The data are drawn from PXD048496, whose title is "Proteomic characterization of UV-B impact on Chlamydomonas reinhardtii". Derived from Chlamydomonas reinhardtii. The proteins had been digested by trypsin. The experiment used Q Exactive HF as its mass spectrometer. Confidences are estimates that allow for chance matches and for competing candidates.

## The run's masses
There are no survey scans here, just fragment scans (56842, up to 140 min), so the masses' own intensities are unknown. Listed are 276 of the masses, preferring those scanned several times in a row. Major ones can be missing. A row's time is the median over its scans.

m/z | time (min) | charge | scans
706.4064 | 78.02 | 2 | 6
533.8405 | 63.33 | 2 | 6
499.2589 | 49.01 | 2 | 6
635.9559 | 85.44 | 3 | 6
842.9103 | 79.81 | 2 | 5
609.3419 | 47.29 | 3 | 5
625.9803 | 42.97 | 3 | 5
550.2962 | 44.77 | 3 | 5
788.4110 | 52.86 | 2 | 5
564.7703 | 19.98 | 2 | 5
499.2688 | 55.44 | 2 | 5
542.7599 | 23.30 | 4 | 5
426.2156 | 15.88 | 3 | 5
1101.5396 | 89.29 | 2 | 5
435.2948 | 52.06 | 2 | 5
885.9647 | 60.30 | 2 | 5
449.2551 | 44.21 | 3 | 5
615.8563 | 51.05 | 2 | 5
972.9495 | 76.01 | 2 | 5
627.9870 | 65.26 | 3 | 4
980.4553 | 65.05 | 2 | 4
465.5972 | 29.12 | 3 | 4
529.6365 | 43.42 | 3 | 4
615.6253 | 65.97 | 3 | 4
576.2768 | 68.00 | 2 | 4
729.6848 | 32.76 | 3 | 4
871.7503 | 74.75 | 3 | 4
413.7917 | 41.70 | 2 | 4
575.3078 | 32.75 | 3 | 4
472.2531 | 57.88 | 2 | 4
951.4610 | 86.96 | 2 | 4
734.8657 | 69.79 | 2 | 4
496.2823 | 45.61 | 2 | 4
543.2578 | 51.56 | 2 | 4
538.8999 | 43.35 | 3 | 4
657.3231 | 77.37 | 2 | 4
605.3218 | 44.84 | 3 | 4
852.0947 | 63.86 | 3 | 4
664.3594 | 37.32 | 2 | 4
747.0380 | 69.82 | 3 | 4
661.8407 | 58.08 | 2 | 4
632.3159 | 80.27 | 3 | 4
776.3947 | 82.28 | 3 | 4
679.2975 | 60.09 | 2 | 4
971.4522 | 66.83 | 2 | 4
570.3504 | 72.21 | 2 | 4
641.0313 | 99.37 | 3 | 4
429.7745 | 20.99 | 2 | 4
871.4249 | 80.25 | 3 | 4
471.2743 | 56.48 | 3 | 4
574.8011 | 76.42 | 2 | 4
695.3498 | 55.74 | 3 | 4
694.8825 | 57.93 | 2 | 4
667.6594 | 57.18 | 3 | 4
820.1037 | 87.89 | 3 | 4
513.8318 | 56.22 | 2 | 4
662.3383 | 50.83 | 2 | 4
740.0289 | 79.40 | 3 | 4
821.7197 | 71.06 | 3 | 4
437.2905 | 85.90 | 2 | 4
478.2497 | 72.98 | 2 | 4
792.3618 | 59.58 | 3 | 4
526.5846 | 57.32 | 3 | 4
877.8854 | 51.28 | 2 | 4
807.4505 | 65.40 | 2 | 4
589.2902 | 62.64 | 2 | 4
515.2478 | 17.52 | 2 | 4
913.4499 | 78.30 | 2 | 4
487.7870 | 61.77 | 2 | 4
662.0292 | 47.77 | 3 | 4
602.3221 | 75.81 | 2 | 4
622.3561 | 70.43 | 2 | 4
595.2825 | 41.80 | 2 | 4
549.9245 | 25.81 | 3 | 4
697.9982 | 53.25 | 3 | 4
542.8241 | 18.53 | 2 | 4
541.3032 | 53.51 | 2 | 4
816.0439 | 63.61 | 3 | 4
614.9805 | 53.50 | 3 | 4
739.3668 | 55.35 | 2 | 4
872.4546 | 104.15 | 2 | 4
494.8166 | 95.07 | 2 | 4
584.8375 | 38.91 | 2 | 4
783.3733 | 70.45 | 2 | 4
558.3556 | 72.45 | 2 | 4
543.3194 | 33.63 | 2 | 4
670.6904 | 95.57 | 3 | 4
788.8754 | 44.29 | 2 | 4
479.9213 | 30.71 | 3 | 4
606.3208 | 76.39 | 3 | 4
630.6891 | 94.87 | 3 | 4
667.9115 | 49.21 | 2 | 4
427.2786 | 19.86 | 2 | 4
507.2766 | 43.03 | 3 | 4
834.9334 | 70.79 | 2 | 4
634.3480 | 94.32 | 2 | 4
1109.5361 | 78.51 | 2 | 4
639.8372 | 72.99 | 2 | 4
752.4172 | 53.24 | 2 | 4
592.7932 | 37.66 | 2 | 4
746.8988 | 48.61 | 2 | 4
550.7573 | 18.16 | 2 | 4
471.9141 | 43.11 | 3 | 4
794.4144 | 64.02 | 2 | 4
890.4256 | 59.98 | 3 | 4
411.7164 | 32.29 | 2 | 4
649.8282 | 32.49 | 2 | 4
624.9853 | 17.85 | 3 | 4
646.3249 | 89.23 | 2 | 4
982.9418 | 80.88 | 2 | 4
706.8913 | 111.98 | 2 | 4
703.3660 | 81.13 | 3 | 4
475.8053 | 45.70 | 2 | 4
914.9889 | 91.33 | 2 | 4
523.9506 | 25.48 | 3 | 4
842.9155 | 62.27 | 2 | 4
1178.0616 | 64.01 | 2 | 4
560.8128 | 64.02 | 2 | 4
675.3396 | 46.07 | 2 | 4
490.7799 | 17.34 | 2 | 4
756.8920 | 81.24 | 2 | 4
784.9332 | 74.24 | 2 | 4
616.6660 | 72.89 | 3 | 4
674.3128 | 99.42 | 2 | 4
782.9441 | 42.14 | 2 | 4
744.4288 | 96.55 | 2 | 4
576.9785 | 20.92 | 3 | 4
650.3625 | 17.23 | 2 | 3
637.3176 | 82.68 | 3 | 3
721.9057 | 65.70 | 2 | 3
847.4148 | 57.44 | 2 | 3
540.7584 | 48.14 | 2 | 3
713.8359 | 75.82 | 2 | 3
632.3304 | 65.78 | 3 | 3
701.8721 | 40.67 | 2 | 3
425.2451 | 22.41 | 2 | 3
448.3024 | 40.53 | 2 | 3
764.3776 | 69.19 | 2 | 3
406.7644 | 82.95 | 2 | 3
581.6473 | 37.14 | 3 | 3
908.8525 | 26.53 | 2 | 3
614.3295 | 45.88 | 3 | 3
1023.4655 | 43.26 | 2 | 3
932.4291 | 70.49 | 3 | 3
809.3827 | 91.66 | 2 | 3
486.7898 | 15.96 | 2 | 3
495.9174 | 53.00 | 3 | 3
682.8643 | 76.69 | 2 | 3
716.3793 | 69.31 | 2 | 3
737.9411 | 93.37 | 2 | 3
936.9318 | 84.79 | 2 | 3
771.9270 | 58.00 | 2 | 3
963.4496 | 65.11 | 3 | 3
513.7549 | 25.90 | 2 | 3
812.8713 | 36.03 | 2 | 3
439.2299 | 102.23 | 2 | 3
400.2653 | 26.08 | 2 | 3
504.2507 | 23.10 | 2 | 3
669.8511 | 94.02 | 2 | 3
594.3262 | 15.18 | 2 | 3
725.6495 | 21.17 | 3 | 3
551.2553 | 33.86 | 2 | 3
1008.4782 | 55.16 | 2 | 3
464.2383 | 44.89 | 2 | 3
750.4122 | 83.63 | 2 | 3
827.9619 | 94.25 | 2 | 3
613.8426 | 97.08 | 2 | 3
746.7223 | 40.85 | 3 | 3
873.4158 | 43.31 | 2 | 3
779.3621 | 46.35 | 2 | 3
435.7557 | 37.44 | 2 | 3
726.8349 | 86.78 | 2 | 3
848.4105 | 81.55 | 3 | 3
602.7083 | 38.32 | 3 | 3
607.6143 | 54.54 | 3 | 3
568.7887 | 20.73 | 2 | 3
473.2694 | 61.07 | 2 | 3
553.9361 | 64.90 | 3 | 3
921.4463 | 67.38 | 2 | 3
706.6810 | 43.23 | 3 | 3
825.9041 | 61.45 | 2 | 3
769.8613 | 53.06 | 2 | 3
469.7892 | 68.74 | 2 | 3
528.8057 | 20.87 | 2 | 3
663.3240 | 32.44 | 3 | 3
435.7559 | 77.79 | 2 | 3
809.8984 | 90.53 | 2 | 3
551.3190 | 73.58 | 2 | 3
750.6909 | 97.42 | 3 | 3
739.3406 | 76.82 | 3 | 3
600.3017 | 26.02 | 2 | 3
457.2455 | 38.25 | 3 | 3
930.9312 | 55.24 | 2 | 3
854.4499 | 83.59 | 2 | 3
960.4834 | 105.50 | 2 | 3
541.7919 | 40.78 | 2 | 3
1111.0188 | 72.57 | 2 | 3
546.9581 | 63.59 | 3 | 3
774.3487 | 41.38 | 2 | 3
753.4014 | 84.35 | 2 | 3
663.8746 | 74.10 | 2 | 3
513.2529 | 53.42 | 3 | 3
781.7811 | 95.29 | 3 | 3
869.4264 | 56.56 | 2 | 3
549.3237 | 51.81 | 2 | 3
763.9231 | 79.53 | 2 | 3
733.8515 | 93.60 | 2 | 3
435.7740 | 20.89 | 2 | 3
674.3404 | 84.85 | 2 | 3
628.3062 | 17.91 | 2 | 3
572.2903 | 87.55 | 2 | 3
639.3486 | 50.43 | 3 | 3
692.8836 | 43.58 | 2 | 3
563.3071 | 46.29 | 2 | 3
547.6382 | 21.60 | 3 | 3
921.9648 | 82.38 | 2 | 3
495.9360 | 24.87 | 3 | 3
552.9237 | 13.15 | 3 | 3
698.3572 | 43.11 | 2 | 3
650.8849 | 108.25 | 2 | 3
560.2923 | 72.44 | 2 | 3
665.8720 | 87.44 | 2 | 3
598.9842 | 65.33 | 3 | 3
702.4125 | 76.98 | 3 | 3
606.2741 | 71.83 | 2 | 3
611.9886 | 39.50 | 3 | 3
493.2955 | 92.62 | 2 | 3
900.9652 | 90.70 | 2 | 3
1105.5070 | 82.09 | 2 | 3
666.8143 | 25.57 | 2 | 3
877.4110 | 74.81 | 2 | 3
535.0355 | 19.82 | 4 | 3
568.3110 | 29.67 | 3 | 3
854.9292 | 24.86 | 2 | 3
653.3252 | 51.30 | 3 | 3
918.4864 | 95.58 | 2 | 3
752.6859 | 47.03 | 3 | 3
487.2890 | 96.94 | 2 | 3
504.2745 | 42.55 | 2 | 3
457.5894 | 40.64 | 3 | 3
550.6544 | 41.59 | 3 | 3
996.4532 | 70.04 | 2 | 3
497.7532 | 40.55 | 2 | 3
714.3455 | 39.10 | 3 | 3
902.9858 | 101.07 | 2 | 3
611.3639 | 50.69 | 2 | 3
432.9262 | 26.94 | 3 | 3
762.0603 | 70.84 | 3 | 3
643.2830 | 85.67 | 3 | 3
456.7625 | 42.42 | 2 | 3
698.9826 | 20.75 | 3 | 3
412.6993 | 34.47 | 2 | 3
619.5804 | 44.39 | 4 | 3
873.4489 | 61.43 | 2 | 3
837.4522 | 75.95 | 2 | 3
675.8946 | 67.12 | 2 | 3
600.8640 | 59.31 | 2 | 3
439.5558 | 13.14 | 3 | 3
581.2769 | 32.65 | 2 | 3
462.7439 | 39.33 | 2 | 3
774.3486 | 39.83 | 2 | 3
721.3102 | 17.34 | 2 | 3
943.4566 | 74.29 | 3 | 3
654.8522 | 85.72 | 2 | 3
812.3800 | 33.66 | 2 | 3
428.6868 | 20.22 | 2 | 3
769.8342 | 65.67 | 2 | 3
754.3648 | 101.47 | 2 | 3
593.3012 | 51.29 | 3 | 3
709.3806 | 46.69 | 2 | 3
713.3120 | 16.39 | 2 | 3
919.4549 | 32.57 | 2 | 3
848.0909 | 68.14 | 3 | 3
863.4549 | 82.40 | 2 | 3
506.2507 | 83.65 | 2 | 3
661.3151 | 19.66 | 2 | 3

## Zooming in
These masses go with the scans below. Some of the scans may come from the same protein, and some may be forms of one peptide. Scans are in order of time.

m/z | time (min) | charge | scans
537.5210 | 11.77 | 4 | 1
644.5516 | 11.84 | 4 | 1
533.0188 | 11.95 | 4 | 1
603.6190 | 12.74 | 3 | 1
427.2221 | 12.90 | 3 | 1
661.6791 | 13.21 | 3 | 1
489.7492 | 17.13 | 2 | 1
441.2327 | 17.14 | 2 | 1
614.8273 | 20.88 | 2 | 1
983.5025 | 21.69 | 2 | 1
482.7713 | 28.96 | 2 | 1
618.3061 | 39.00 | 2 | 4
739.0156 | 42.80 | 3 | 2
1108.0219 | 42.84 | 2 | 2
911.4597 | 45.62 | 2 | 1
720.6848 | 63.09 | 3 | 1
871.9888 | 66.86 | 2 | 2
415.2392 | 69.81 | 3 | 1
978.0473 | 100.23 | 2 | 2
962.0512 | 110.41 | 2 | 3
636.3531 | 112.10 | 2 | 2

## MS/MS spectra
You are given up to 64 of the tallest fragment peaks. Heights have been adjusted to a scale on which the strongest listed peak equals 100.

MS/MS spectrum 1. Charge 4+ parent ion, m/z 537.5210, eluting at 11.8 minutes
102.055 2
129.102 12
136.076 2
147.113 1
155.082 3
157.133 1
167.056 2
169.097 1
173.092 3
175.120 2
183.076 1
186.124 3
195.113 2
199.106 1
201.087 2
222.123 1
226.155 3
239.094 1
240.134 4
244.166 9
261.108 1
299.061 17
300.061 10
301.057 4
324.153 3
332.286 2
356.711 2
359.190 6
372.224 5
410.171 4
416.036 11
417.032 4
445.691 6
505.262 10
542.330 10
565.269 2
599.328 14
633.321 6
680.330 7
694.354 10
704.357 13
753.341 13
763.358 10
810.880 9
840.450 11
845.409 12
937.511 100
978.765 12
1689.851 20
Annotated peaks:
937.511: y11
1689.851: y18
129.102: y1-H2O
840.450: y10
505.262: y21(4+)
542.330: y6
763.358: b7-H2O
244.166: y2
372.224: y4
155.082: internal PG
173.092: a2
324.153: internal PPE
186.124: internal GK
226.155: y2-H2O
102.055: a1
195.113: internal PP
201.087: b2
183.076: b2-H2O
169.097: internal AP
147.113: y1
Candidate: EAEKPPEEDGKPGSGPGLGAPK (strong, 90%)
Source protein: Eukaryotic translation initiation factor 3 subunit G (CHLRE_06g269450v5, A0A2K3DN75)

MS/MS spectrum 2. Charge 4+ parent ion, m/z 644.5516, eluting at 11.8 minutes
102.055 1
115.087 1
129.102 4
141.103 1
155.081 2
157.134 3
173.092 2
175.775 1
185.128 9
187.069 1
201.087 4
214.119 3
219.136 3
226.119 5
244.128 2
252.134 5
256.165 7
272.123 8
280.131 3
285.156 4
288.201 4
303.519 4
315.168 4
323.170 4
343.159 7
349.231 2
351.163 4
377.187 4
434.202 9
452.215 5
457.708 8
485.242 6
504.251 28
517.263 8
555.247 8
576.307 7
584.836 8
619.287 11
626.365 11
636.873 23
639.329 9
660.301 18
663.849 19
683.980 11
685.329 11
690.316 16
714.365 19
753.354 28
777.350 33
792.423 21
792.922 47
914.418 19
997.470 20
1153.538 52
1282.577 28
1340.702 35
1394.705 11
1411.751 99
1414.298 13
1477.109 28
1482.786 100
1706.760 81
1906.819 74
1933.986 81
Annotated peaks:
1706.760: y20
1906.819: y22
1153.538: y13
777.350: y9
504.251: y6
753.354: y17(2+)
914.418: y10
690.316: y8
619.287: y7
185.128: b2
272.123: internal AAE
457.708: y10(2+)
343.159: internal AAAE
256.165: b3
226.119: internal GAP
285.156: internal AAAA
157.134: a2
214.119: internal AAA
102.055: immonium E
Candidate: LAAAEAAAAEGGSHSGAPAAHSADGGAGSR (strong, 90%)
Source protein: 1-phosphatidylinositol-4-phosphate 5-kinase (CHLRE_09g400478v5, A0A2K3DEZ1)

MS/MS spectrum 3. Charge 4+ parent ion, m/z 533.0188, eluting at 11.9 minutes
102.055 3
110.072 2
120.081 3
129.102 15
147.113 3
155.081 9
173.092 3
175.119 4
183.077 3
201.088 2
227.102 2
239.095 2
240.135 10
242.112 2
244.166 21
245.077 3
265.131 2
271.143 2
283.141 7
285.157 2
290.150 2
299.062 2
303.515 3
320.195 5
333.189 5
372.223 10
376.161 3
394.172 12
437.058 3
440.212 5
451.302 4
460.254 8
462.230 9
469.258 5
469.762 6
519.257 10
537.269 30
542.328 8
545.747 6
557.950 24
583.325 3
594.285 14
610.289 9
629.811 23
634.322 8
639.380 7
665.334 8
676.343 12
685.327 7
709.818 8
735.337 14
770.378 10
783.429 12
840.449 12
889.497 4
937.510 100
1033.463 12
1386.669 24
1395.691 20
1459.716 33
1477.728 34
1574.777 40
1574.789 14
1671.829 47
Annotated peaks:
937.510: y11
1671.829: y18
1574.777: y17
1477.728: y16
1459.716: y16-H2O
537.269: b5-H2O
557.950: y18(3+)
244.166: y2
129.102: y1-H2O
840.449: y10
783.429: y9
372.223: y4
155.081: internal PG
460.254: y11-H2O(2+)
542.328: y6
634.322: b6-H2O
639.380: y7
283.141: internal D[Dehydrated]GK
469.762: y11(2+) isotope
469.258: y11(2+)
320.195: y7(2+)
440.212: b4-H2O
183.077: b2-H2O
102.055: a1
173.092: a2
147.113: y1
242.112: internal PGS
227.102: internal PE
201.088: b2
Candidate: EAEKPPEED[Dehydrated]GKPGSGPGLGAPK (weak, 50%) / EAE[Dehydrated]KPPEEDGKPGSGPGLGAPK (very weak, 15%) / EAEKPPE[Dehydrated]EDGKPGSGPGLGAPK (very weak, 10%) / EAEKPPEE[Dehydrated]DGKPGSGPGLGAPK (very weak, 10%)
The peaks do not settle the modification site.
Source protein: Eukaryotic translation initiation factor 3 subunit G (CHLRE_06g269450v5, A0A2K3DN75)

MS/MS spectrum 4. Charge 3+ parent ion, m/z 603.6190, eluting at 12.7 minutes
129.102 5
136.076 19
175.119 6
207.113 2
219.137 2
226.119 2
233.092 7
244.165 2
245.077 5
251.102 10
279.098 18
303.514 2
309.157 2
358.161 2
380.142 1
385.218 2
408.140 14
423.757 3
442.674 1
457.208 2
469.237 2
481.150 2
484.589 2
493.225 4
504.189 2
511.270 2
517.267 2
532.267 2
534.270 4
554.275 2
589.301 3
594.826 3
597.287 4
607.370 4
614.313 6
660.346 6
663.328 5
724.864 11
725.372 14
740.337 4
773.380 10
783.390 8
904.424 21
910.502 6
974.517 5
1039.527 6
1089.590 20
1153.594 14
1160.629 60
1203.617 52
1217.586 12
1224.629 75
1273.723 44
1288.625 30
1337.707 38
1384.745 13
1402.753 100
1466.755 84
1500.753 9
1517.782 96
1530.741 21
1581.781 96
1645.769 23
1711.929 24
Annotated peaks:
1581.781: y13-CH4SO
1466.755: y12-CH4SO
1224.629: y10-CH4SO
1337.707: y11-CH4SO
1288.625: y10
1645.769: y13
1530.741: y12
136.076: immonium Y
279.098: b2
1153.594: y9-CH4SO
408.140: b3
1217.586: y9
251.102: a2
910.502: y7-CH4SO
175.119: y1
607.370: y5-CH4SO
380.142: a3
Candidate: YDEIANEM[Oxidation]RHM[Oxidation]LVR (very strong, 99%)
Source protein: Elongation factor Tu, chloroplastic (CHLRE_12g498600v5, A0A2K3D3E1)

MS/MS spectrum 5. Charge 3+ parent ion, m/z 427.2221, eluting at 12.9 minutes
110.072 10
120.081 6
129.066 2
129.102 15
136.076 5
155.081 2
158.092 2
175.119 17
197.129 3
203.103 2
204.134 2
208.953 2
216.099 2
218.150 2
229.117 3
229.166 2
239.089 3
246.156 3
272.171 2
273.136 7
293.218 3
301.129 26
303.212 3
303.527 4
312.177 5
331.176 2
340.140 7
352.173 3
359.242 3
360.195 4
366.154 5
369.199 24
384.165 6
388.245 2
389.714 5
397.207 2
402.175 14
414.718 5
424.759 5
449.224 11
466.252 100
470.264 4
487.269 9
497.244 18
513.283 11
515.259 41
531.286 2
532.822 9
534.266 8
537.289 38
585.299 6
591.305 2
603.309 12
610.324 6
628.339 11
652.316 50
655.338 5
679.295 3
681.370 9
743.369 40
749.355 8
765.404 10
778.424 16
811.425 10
Annotated peaks:
466.252: y4
652.316: y6
515.259: b4
743.369: b6
537.289: y5
301.129: b2
369.199: y3
497.244: b4-H2O
175.119: y1
402.175: b3
449.224: y4-NH3
628.339: b5
765.404: y7
110.072: immonium H
487.269: a4
273.136: a2
384.165: b3-H2O
136.076: immonium Y
312.177: y2
229.117: internal ID
352.173: y3-NH3
158.092: y1-NH3
155.081: internal PG
397.207: internal IDAP
Candidate: HYTIIDAPGHR (very strong, 99%)
Source protein: Elongation factor Tu, chloroplastic (CHLRE_12g498600v5, A0A2K3D3E1)

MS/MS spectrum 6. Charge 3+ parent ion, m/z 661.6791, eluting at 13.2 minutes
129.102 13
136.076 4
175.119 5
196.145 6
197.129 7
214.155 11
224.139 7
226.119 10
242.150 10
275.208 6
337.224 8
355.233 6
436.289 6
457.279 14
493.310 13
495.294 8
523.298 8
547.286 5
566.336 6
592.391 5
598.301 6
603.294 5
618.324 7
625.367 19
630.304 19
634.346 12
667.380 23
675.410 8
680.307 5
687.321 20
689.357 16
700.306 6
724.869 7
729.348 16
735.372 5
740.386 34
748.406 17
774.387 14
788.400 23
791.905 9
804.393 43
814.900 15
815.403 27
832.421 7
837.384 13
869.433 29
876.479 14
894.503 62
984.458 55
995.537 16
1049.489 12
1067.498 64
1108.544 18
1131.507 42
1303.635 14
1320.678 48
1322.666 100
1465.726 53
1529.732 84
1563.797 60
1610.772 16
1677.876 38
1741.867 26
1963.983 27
Annotated peaks:
1529.732: y14
1067.498: y10-CH4SO
984.458: y9
1465.726: y14-CH4SO
1131.507: y10
1677.876: y16-CH4SO
869.433: y8
815.403: y15(2+) isotope
1741.867: y16
667.380: y6
687.321: y12(2+)
630.304: y11(2+)
1610.772: y15-H2O
814.900: y15(2+)
129.102: y1-H2O
493.310: b5-H2O
214.155: a2
242.150: b2
337.224: b3-H2O
495.294: y4
224.139: b2-H2O
355.233: b3
275.208: y2
436.289: b4-H2O
566.336: y5
598.301: y11-CH4SO(2+)
592.391: b6-H2O
136.076: immonium Y
Candidate: QLIVGVNKM[Oxidation]DSDTAGYKK (very strong, 99%)
Source protein: Elongation factor Tu, chloroplastic (CHLRE_12g498600v5, A0A2K3D3E1)

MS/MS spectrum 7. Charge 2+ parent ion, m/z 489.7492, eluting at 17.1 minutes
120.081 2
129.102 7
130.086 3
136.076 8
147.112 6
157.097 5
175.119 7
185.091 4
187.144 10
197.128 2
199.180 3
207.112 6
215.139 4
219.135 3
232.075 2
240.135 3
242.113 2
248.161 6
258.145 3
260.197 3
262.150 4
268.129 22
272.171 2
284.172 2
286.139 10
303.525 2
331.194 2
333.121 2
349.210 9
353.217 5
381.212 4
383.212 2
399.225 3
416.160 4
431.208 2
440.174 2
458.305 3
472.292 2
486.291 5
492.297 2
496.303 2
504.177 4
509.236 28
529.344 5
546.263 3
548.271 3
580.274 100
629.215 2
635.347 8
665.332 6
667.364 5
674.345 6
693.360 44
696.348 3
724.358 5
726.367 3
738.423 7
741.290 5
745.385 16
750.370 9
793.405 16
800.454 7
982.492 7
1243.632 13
Annotated peaks:
580.274: y5
693.360: y6
509.236: y4
268.129: b3-H2O
286.139: b3
187.144: internal TI-CO
349.210: y3
129.102: y1-H2O
248.161: y2
147.112: y1
157.097: a2
185.091: b2
381.212: b4-H2O
215.139: internal TI
399.225: b4
130.086: y1-NH3
258.145: a3
232.075: internal AC[Carbamidomethyl]
331.194: y3-H2O
197.128: internal TI-H2O
333.121: internal AC[Carbamidomethyl]T
Candidate: [Formyl]-GVTIAC[Carbamidomethyl]TTK (strong, 85%)
Source protein: Elongation factor Tu, chloroplastic (CHLRE_12g498600v5, A0A2K3D3E1)

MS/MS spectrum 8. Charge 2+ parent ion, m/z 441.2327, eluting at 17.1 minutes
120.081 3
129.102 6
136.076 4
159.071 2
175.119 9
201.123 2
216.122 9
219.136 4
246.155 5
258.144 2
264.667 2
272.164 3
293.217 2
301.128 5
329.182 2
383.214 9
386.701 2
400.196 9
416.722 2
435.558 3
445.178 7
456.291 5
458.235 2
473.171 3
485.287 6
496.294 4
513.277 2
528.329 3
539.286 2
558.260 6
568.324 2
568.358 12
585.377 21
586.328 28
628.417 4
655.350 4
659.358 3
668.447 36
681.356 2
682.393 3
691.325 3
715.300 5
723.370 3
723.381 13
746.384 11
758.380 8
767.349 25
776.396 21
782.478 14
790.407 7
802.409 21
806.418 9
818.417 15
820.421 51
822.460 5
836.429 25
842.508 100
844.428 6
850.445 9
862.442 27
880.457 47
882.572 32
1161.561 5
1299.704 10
Annotated peaks: no ion series assigned
Candidate: unknown

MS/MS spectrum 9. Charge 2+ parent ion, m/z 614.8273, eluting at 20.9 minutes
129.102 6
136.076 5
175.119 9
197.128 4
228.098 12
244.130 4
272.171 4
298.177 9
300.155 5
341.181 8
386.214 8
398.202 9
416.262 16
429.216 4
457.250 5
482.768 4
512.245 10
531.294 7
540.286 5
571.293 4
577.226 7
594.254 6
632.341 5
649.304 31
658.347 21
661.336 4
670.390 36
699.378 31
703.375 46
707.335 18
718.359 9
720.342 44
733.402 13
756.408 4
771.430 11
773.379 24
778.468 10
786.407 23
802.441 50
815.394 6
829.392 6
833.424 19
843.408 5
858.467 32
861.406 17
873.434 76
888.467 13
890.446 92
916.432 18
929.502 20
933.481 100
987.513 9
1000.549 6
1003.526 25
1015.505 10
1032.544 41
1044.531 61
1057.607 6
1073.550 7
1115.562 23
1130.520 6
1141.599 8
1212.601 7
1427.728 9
Annotated peaks:
1044.531: y10
670.390: y6
858.467: y8
1115.562: y11
929.502: y9
771.430: y7
175.119: y1
386.214: y7(2+)
300.155: b3
Candidate: IADASTPLGEVR (very strong, 99%)
Source protein: Glucosidase 2 subunit beta (CHLRE_17g725350v5, A0A2K3CQK9)

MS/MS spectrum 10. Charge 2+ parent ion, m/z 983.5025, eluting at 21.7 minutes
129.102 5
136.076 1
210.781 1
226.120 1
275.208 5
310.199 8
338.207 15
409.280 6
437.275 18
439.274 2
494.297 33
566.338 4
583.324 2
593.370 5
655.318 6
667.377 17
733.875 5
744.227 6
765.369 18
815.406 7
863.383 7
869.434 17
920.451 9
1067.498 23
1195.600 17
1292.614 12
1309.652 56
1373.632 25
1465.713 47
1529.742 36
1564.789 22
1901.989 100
Against scan 6, this peptide measures about 17.03 Da lighter. Recurring here: that scan's y2, y5, y6, y8 and y14. Shifted by that mass: scan 6's b3 to 338.207.
Annotated peaks:
1529.742: y14
494.297: b5
1373.632: y12
1067.498: y10-CH4SO
1564.789: y15-CH4SO
437.275: b4
765.369: y14(2+)
667.377: y6
869.434: y8
1195.600: y11-CH4SO
338.207: b3
409.280: a4
129.102: y1-H2O
275.208: y2
593.370: b6
566.338: y5
136.076: immonium Y
Candidate: [Gln->pyro-Glu]-QLIVGVNKM[Oxidation]DSDTAGYKK (strong, 90%)
Source protein: Elongation factor Tu, chloroplastic (CHLRE_12g498600v5, A0A2K3D3E1)

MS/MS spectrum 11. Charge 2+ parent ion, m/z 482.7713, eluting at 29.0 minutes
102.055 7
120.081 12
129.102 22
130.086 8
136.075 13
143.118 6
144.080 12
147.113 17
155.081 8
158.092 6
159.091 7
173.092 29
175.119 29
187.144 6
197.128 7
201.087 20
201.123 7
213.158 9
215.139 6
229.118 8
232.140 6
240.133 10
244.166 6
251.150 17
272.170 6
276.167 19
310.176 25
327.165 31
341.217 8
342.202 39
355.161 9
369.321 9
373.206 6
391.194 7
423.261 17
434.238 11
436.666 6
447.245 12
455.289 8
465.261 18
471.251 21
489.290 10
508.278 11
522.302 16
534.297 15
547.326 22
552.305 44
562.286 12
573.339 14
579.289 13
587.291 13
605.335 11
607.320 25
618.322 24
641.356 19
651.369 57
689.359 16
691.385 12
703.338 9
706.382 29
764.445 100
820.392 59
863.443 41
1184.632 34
Annotated peaks:
764.445: y6
651.369: y5
552.305: y4
342.202: internal ELV
173.092: a2
310.176: y2
129.102: y1-H2O
201.087: b2
147.113: y1
423.261: y3
534.297: y4-H2O
136.075: immonium Y
447.245: y7(2+)
130.086: y1-NH3
455.289: internal LVEL
102.055: immonium E
Candidate: AELVELYK (very strong, 99%)
Source protein: Uncharacterized protein (CHLRE_12g495750v5, A0A2K3D222)

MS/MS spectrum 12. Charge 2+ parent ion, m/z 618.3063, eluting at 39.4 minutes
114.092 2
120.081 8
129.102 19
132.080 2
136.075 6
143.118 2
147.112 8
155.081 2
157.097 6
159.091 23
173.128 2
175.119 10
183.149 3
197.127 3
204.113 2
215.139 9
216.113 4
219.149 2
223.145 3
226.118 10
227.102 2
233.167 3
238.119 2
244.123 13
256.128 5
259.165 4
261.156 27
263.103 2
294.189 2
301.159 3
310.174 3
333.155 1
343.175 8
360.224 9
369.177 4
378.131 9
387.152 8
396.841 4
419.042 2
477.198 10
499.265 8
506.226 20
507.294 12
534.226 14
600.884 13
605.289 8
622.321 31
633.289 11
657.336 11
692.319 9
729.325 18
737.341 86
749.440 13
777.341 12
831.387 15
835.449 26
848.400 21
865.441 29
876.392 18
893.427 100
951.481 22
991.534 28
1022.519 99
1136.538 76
Annotated peaks:
893.427: y7
737.341: y6
1136.538: y9
622.321: y5
261.156: y2
159.091: immonium W
129.102: a2
729.325: b6
876.392: b7
507.294: y4
477.198: internal DDFV
360.224: y3
378.131: internal DDF
605.289: y5-NH3
387.152: internal K[Formyl]DD
499.265: b4
120.081: immonium F
343.175: b3
147.112: y1
157.097: b2
369.177: y6(2+)
263.103: internal DF
Candidate: VGWK[Formyl]DDFVNK (strong, 90%)
Source protein: Elongation factor Tu, chloroplastic (CHLRE_12g498600v5, A0A2K3D3E1)

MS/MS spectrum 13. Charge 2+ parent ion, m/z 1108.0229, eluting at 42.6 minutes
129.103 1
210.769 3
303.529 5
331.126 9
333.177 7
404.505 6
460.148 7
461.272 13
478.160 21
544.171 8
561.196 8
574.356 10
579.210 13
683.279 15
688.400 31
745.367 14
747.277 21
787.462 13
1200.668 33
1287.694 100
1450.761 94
Annotated peaks:
1287.694: y12
1450.761: y13
1200.668: y11
688.400: y6
747.277: b6-H2O
478.160: b4
461.272: y4
579.210: b5
787.462: y7
574.356: y5
331.126: b3
561.196: b5-H2O
333.177: y3
460.148: b4-H2O
129.103: y1-H2O
Candidate: [Formyl]-STNM[Oxidation]TWYSGQEVVNLKGEK (strong, 90%)
Source protein: Elongation factor Tu, chloroplastic (CHLRE_12g498600v5, A0A2K3D3E1)

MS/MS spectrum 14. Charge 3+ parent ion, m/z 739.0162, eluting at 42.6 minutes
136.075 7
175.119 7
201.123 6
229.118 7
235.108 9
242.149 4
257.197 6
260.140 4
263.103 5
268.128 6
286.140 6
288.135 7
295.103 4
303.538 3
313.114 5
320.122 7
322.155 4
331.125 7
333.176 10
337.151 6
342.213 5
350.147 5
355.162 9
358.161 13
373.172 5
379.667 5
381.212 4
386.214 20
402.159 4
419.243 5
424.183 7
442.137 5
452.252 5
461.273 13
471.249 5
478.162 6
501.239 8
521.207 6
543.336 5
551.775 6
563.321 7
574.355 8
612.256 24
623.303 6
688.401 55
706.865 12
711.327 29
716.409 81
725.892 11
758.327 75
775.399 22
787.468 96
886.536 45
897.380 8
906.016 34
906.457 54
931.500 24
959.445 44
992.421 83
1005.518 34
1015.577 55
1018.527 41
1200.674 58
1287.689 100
Same neutral mass as scan 13, in a different charge state and at about the same time. Recurring here: that scan's b4, y3, y4, y5, y6, y7, y11 and y12.
Annotated peaks:
1287.689: y12
787.468: y7
1200.674: y11
688.401: y6
1015.577: y9
886.536: y8
461.273: y4
725.892: y13(2+)
333.176: y3
574.355: y5
563.321: y10-H2O(2+)
331.125: b3
136.075: immonium Y
478.162: b4
313.114: b3-H2O
402.159: internal SGQE
Candidate: [Formyl]-STNM[Oxidation]TWYSGQEVVNLKGEK (moderate, 80%)
Source protein: Elongation factor Tu, chloroplastic (CHLRE_12g498600v5, A0A2K3D3E1), if the peptide is right

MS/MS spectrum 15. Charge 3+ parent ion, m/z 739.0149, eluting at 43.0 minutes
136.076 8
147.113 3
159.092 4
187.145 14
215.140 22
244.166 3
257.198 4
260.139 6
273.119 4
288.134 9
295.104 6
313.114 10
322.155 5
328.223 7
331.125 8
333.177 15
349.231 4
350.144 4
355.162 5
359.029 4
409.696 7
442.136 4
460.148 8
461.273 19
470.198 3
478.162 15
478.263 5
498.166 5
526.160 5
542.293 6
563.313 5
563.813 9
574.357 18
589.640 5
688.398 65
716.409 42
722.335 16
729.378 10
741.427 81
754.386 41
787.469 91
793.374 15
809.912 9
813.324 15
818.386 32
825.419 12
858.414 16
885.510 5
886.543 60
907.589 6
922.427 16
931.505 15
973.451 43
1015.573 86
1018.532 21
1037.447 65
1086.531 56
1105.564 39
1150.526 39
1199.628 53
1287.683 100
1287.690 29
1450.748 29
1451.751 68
The same neutral mass as scan 13, at another charge and at about the same time. Shared peaks include that scan's b4, y3, y4, y5, y6, y7, y12 and y13.
Annotated peaks:
787.469: y7
1015.573: y9
688.398: y6
886.543: y8
1450.748: y13
1287.690: y12
461.273: y4
574.357: y5
333.177: y3
478.162: b4
313.114: b3-H2O
809.912: y14-H2O(2+)
563.813: y10-NH3(2+)
331.125: b3
460.148: b4-H2O
136.076: immonium Y
563.313: y10-H2O(2+)
273.119: internal SGQ
159.092: immonium W
147.113: y1
Candidate: [Formyl]-STNM[Oxidation]TWYSGQEVVNLKGEK (moderate, 80%)
Source protein: Elongation factor Tu, chloroplastic (CHLRE_12g498600v5, A0A2K3D3E1), if the peptide is right

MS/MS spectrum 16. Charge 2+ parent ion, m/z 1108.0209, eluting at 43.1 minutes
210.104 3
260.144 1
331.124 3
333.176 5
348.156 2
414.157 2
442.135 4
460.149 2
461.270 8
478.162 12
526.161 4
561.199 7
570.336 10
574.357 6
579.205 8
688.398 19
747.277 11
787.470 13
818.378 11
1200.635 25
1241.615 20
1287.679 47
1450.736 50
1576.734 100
The same precursor as scan 13. Shared peaks include that scan's b5, y3, y4, y5, y6, y7, y12 and y13.
Annotated peaks:
1450.736: y13
1287.679: y12
1200.635: y11
688.398: y6
787.470: y7
478.162: b4
747.277: b6-H2O
579.205: b5
461.270: y4
561.199: b5-H2O
574.357: y5
333.176: y3
331.124: b3
460.149: b4-H2O
414.157: b4-CH4SO
Candidate: [Formyl]-STNM[Oxidation]TWYSGQEVVNLKGEK (strong, 85%)
Source protein: Elongation factor Tu, chloroplastic (CHLRE_12g498600v5, A0A2K3D3E1)

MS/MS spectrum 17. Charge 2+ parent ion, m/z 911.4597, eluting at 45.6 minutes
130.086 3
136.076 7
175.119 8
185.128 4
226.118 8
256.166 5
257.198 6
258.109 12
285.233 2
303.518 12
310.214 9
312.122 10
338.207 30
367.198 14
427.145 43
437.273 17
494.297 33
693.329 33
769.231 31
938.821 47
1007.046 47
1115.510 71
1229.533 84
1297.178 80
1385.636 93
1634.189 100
Relative to scan 10, this peptide measures about 144.09 Da lighter. The peaks in common include scan 10's b3, b4 and b5. Moved by the same mass, divided by the ion's charge: scan 10's y12 to 1229.533 (y11 here), y14 to 1385.636 (y13 here), y14(2+) to 693.329 (y13(2+) here).
Annotated peaks:
1385.636: y13
1229.533: y11
1115.510: y10
494.297: b5
693.329: y13(2+)
338.207: b3
437.273: b4
367.198: y3
310.214: a3
136.076: immonium Y
256.166: internal VGV
130.086: y1-NH3
Candidate: [Gln->pyro-Glu]-QLIVGVNKMDSDTAGYK (strong, 90%)
Source protein: Elongation factor Tu, chloroplastic (CHLRE_12g498600v5, A0A2K3D3E1)

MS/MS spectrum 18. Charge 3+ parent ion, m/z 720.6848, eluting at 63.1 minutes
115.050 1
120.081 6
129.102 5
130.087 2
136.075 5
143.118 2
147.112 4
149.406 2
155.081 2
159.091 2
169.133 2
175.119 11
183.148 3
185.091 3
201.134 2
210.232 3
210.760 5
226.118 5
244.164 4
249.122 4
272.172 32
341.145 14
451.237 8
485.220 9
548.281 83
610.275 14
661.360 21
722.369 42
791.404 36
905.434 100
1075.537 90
Annotated peaks:
905.434: y7
1075.537: y9
548.281: y4
661.360: y5
341.145: internal PQD
175.119: y1
120.081: immonium F
226.118: y3(2+)
Candidate: ETPQDSVTVQGIDEIPFER (strong, 90%)
Source protein: Eukaryotic translation initiation factor 3 subunit G (CHLRE_06g269450v5, A0A2K3DN75)

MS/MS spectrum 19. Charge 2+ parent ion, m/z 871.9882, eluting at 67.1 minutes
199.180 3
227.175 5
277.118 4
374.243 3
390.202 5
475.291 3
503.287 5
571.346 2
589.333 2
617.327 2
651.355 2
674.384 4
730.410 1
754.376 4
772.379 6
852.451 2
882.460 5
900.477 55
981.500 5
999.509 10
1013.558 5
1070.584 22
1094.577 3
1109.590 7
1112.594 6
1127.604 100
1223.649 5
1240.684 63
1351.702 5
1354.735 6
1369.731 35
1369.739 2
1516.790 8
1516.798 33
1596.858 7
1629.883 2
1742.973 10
Annotated peaks:
1127.604: y10
1240.684: y11
900.477: y7
1369.731: y12
1516.798: y13
1070.584: y9
1742.973: precursor
1109.590: y10-H2O
1596.858: b14
1354.735: b12
503.287: b4
882.460: y7-H2O
390.202: internal LFE
1013.558: y8
227.175: b2
277.118: internal FE
674.384: y5
754.376: internal PERELE
374.243: b3
199.180: a2
475.291: a4
1629.883: y14
730.410: b7
Candidate: LLFELGGIPERELEK (very strong, 99%)
Source protein: Elongation factor Tu, chloroplastic (CHLRE_12g498600v5, A0A2K3D3E1)

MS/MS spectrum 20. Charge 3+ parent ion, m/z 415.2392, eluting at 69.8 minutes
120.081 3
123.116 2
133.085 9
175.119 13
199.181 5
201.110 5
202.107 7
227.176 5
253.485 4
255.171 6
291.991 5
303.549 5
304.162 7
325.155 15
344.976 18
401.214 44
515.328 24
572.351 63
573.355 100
Against scan 19, the neutral mass is about 499.27 Da lighter. Recurring here: that scan's b2. Shifted by that mass: that scan's y5 to 175.119 (y1 here), y7 to 401.214 (y3 here).
Annotated peaks:
401.214: y3
175.119: y1
304.162: y2
201.110: y3(2+)
199.181: a2
227.176: b2
120.081: immonium F
Candidate: LLFELGGIPER (strong, 90%)
Source protein: Elongation factor Tu, chloroplastic (CHLRE_12g498600v5, A0A2K3D3E1)

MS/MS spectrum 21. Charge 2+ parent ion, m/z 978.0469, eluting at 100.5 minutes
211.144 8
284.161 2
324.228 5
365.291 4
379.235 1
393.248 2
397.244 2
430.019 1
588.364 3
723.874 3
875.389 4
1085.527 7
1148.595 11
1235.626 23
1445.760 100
Annotated peaks:
1445.760: y13
1235.626: y11
1148.595: y10
211.144: internal PI
324.228: internal PIL
397.244: b4
284.161: b3
379.235: b4-H2O
Candidate: SVPILPISGW[Dioxidation]LGDNLITK (very weak, 35%)
Source protein: Elongation factor Tu, chloroplastic (CHLRE_12g498600v5, A0A2K3D3E1), if the peptide is right

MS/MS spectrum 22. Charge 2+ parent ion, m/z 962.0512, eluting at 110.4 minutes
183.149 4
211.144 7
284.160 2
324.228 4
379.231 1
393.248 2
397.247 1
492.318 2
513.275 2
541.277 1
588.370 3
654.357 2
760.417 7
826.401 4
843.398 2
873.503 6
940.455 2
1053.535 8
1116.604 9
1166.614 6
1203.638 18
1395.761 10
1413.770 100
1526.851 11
Annotated peaks:
1413.770: y13
1203.638: y11
1526.851: y14
1395.761: y13-H2O
1116.604: y10
211.144: internal PI
760.417: y7
873.503: y8
324.228: internal PIL
183.149: internal PI-CO
588.370: y5
654.357: internal PISGWL
284.160: b3
492.318: b5-H2O
397.247: b4
541.277: internal PISGW
379.231: b4-H2O
Candidate: SVPILPISGWLGDNLITK (strong, 90%)
Source protein: Elongation factor Tu, chloroplastic (CHLRE_12g498600v5, A0A2K3D3E1)

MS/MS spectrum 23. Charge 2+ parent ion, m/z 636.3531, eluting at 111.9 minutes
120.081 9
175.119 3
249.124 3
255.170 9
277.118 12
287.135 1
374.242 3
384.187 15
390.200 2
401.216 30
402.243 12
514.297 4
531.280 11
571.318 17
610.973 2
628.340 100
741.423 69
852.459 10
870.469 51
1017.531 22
Relative to scan 20, the neutral mass is about 28.00 Da heavier. Shared peaks include scan 20's y1 and y3. Moved by the same mass: scan 20's b2 to 255.170.
Annotated peaks:
628.340: y6
741.423: y7
870.469: y8
401.216: y3
1017.531: y9
571.318: y5
384.187: y3-NH3
402.243: b3
277.118: internal FE
531.280: b4
852.459: y8-H2O
255.170: b2
120.081: immonium F
514.297: y4
175.119: y1
249.124: internal FE-CO
374.242: a3
390.200: internal LFE
287.135: y2-NH3
Candidate: [Formyl]-LLFELGGIPER (strong, 90%)
Source protein: Elongation factor Tu, chloroplastic (CHLRE_12g498600v5, A0A2K3D3E1)

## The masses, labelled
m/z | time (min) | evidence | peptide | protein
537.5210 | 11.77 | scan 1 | EAEKPPEEDGKPGSGPGLGAPK | Eukaryotic translation initiation factor 3 subunit G (A0A2K3DN75)
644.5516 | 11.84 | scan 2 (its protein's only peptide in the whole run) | LAAAEAAAAEGGSHSGAPAAHSADGGAGSR | 1-phosphatidylinositol-4-phosphate 5-kinase (A0A2K3DEZ1) (rests on one peptide)
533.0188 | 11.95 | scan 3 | EAEKPPEED[Dehydrated]GKPGSGPGLGAPK (site uncertain) | Eukaryotic translation initiation factor 3 subunit G (A0A2K3DN75)
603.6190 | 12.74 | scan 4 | YDEIANEM[Oxidation]RHM[Oxidation]LVR | Elongation factor Tu, chloroplastic (A0A2K3D3E1)
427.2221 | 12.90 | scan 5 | HYTIIDAPGHR | Elongation factor Tu, chloroplastic (A0A2K3D3E1)
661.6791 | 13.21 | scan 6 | QLIVGVNKM[Oxidation]DSDTAGYKK | Elongation factor Tu, chloroplastic (A0A2K3D3E1)
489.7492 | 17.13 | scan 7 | [Formyl]-GVTIAC[Carbamidomethyl]TTK | Elongation factor Tu, chloroplastic (A0A2K3D3E1)
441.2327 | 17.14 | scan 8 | unassigned | -
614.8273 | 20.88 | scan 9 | IADASTPLGEVR | Glucosidase 2 subunit beta (A0A2K3CQK9)
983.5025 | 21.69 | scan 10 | [Gln->pyro-Glu]-QLIVGVNKM[Oxidation]DSDTAGYKK | Elongation factor Tu, chloroplastic (A0A2K3D3E1)
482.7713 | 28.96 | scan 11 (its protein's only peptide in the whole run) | AELVELYK | Uncharacterized protein (A0A2K3D222) (rests on one peptide)
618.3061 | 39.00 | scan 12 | VGWK[Formyl]DDFVNK | Elongation factor Tu, chloroplastic (A0A2K3D3E1)
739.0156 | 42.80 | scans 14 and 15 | [Formyl]-STNM[Oxidation]TWYSGQEVVNLKGEK (uncertain) | Elongation factor Tu, chloroplastic (A0A2K3D3E1), if the peptide is right
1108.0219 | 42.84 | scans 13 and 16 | [Formyl]-STNM[Oxidation]TWYSGQEVVNLKGEK | Elongation factor Tu, chloroplastic (A0A2K3D3E1)
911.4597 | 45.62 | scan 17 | [Gln->pyro-Glu]-QLIVGVNKMDSDTAGYK | Elongation factor Tu, chloroplastic (A0A2K3D3E1)
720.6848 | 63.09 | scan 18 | ETPQDSVTVQGIDEIPFER | Eukaryotic translation initiation factor 3 subunit G (A0A2K3DN75)
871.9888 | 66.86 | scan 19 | LLFELGGIPERELEK | Elongation factor Tu, chloroplastic (A0A2K3D3E1)
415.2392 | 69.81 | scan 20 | LLFELGGIPER | Elongation factor Tu, chloroplastic (A0A2K3D3E1)
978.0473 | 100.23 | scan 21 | SVPILPISGW[Dioxidation]LGDNLITK (only a guess) | Elongation factor Tu, chloroplastic (A0A2K3D3E1), if the peptide is right
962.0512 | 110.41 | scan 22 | SVPILPISGWLGDNLITK | Elongation factor Tu, chloroplastic (A0A2K3D3E1)
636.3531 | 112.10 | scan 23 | [Formyl]-LLFELGGIPER | Elongation factor Tu, chloroplastic (A0A2K3D3E1)

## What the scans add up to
- Scans 1, 3 and 18: 2 peptides of Eukaryotic translation initiation factor 3 subunit G (CHLRE_06g269450v5, A0A2K3DN75). These scans cover residues 81-99 and 153-174 of its 283 residues.
- Scans 4, 5, 6, 7, 10, 12, 13, 16, 17, 19, 20, 22 and 23: 10 peptides of Elongation factor Tu, chloroplastic (CHLRE_12g498600v5, A0A2K3D3E1). These scans cover residues 66-80, 109-117, 125-135, 193-210 and 213-273 of its 502 residues. Scans 14, 15 and 21 may belong here too.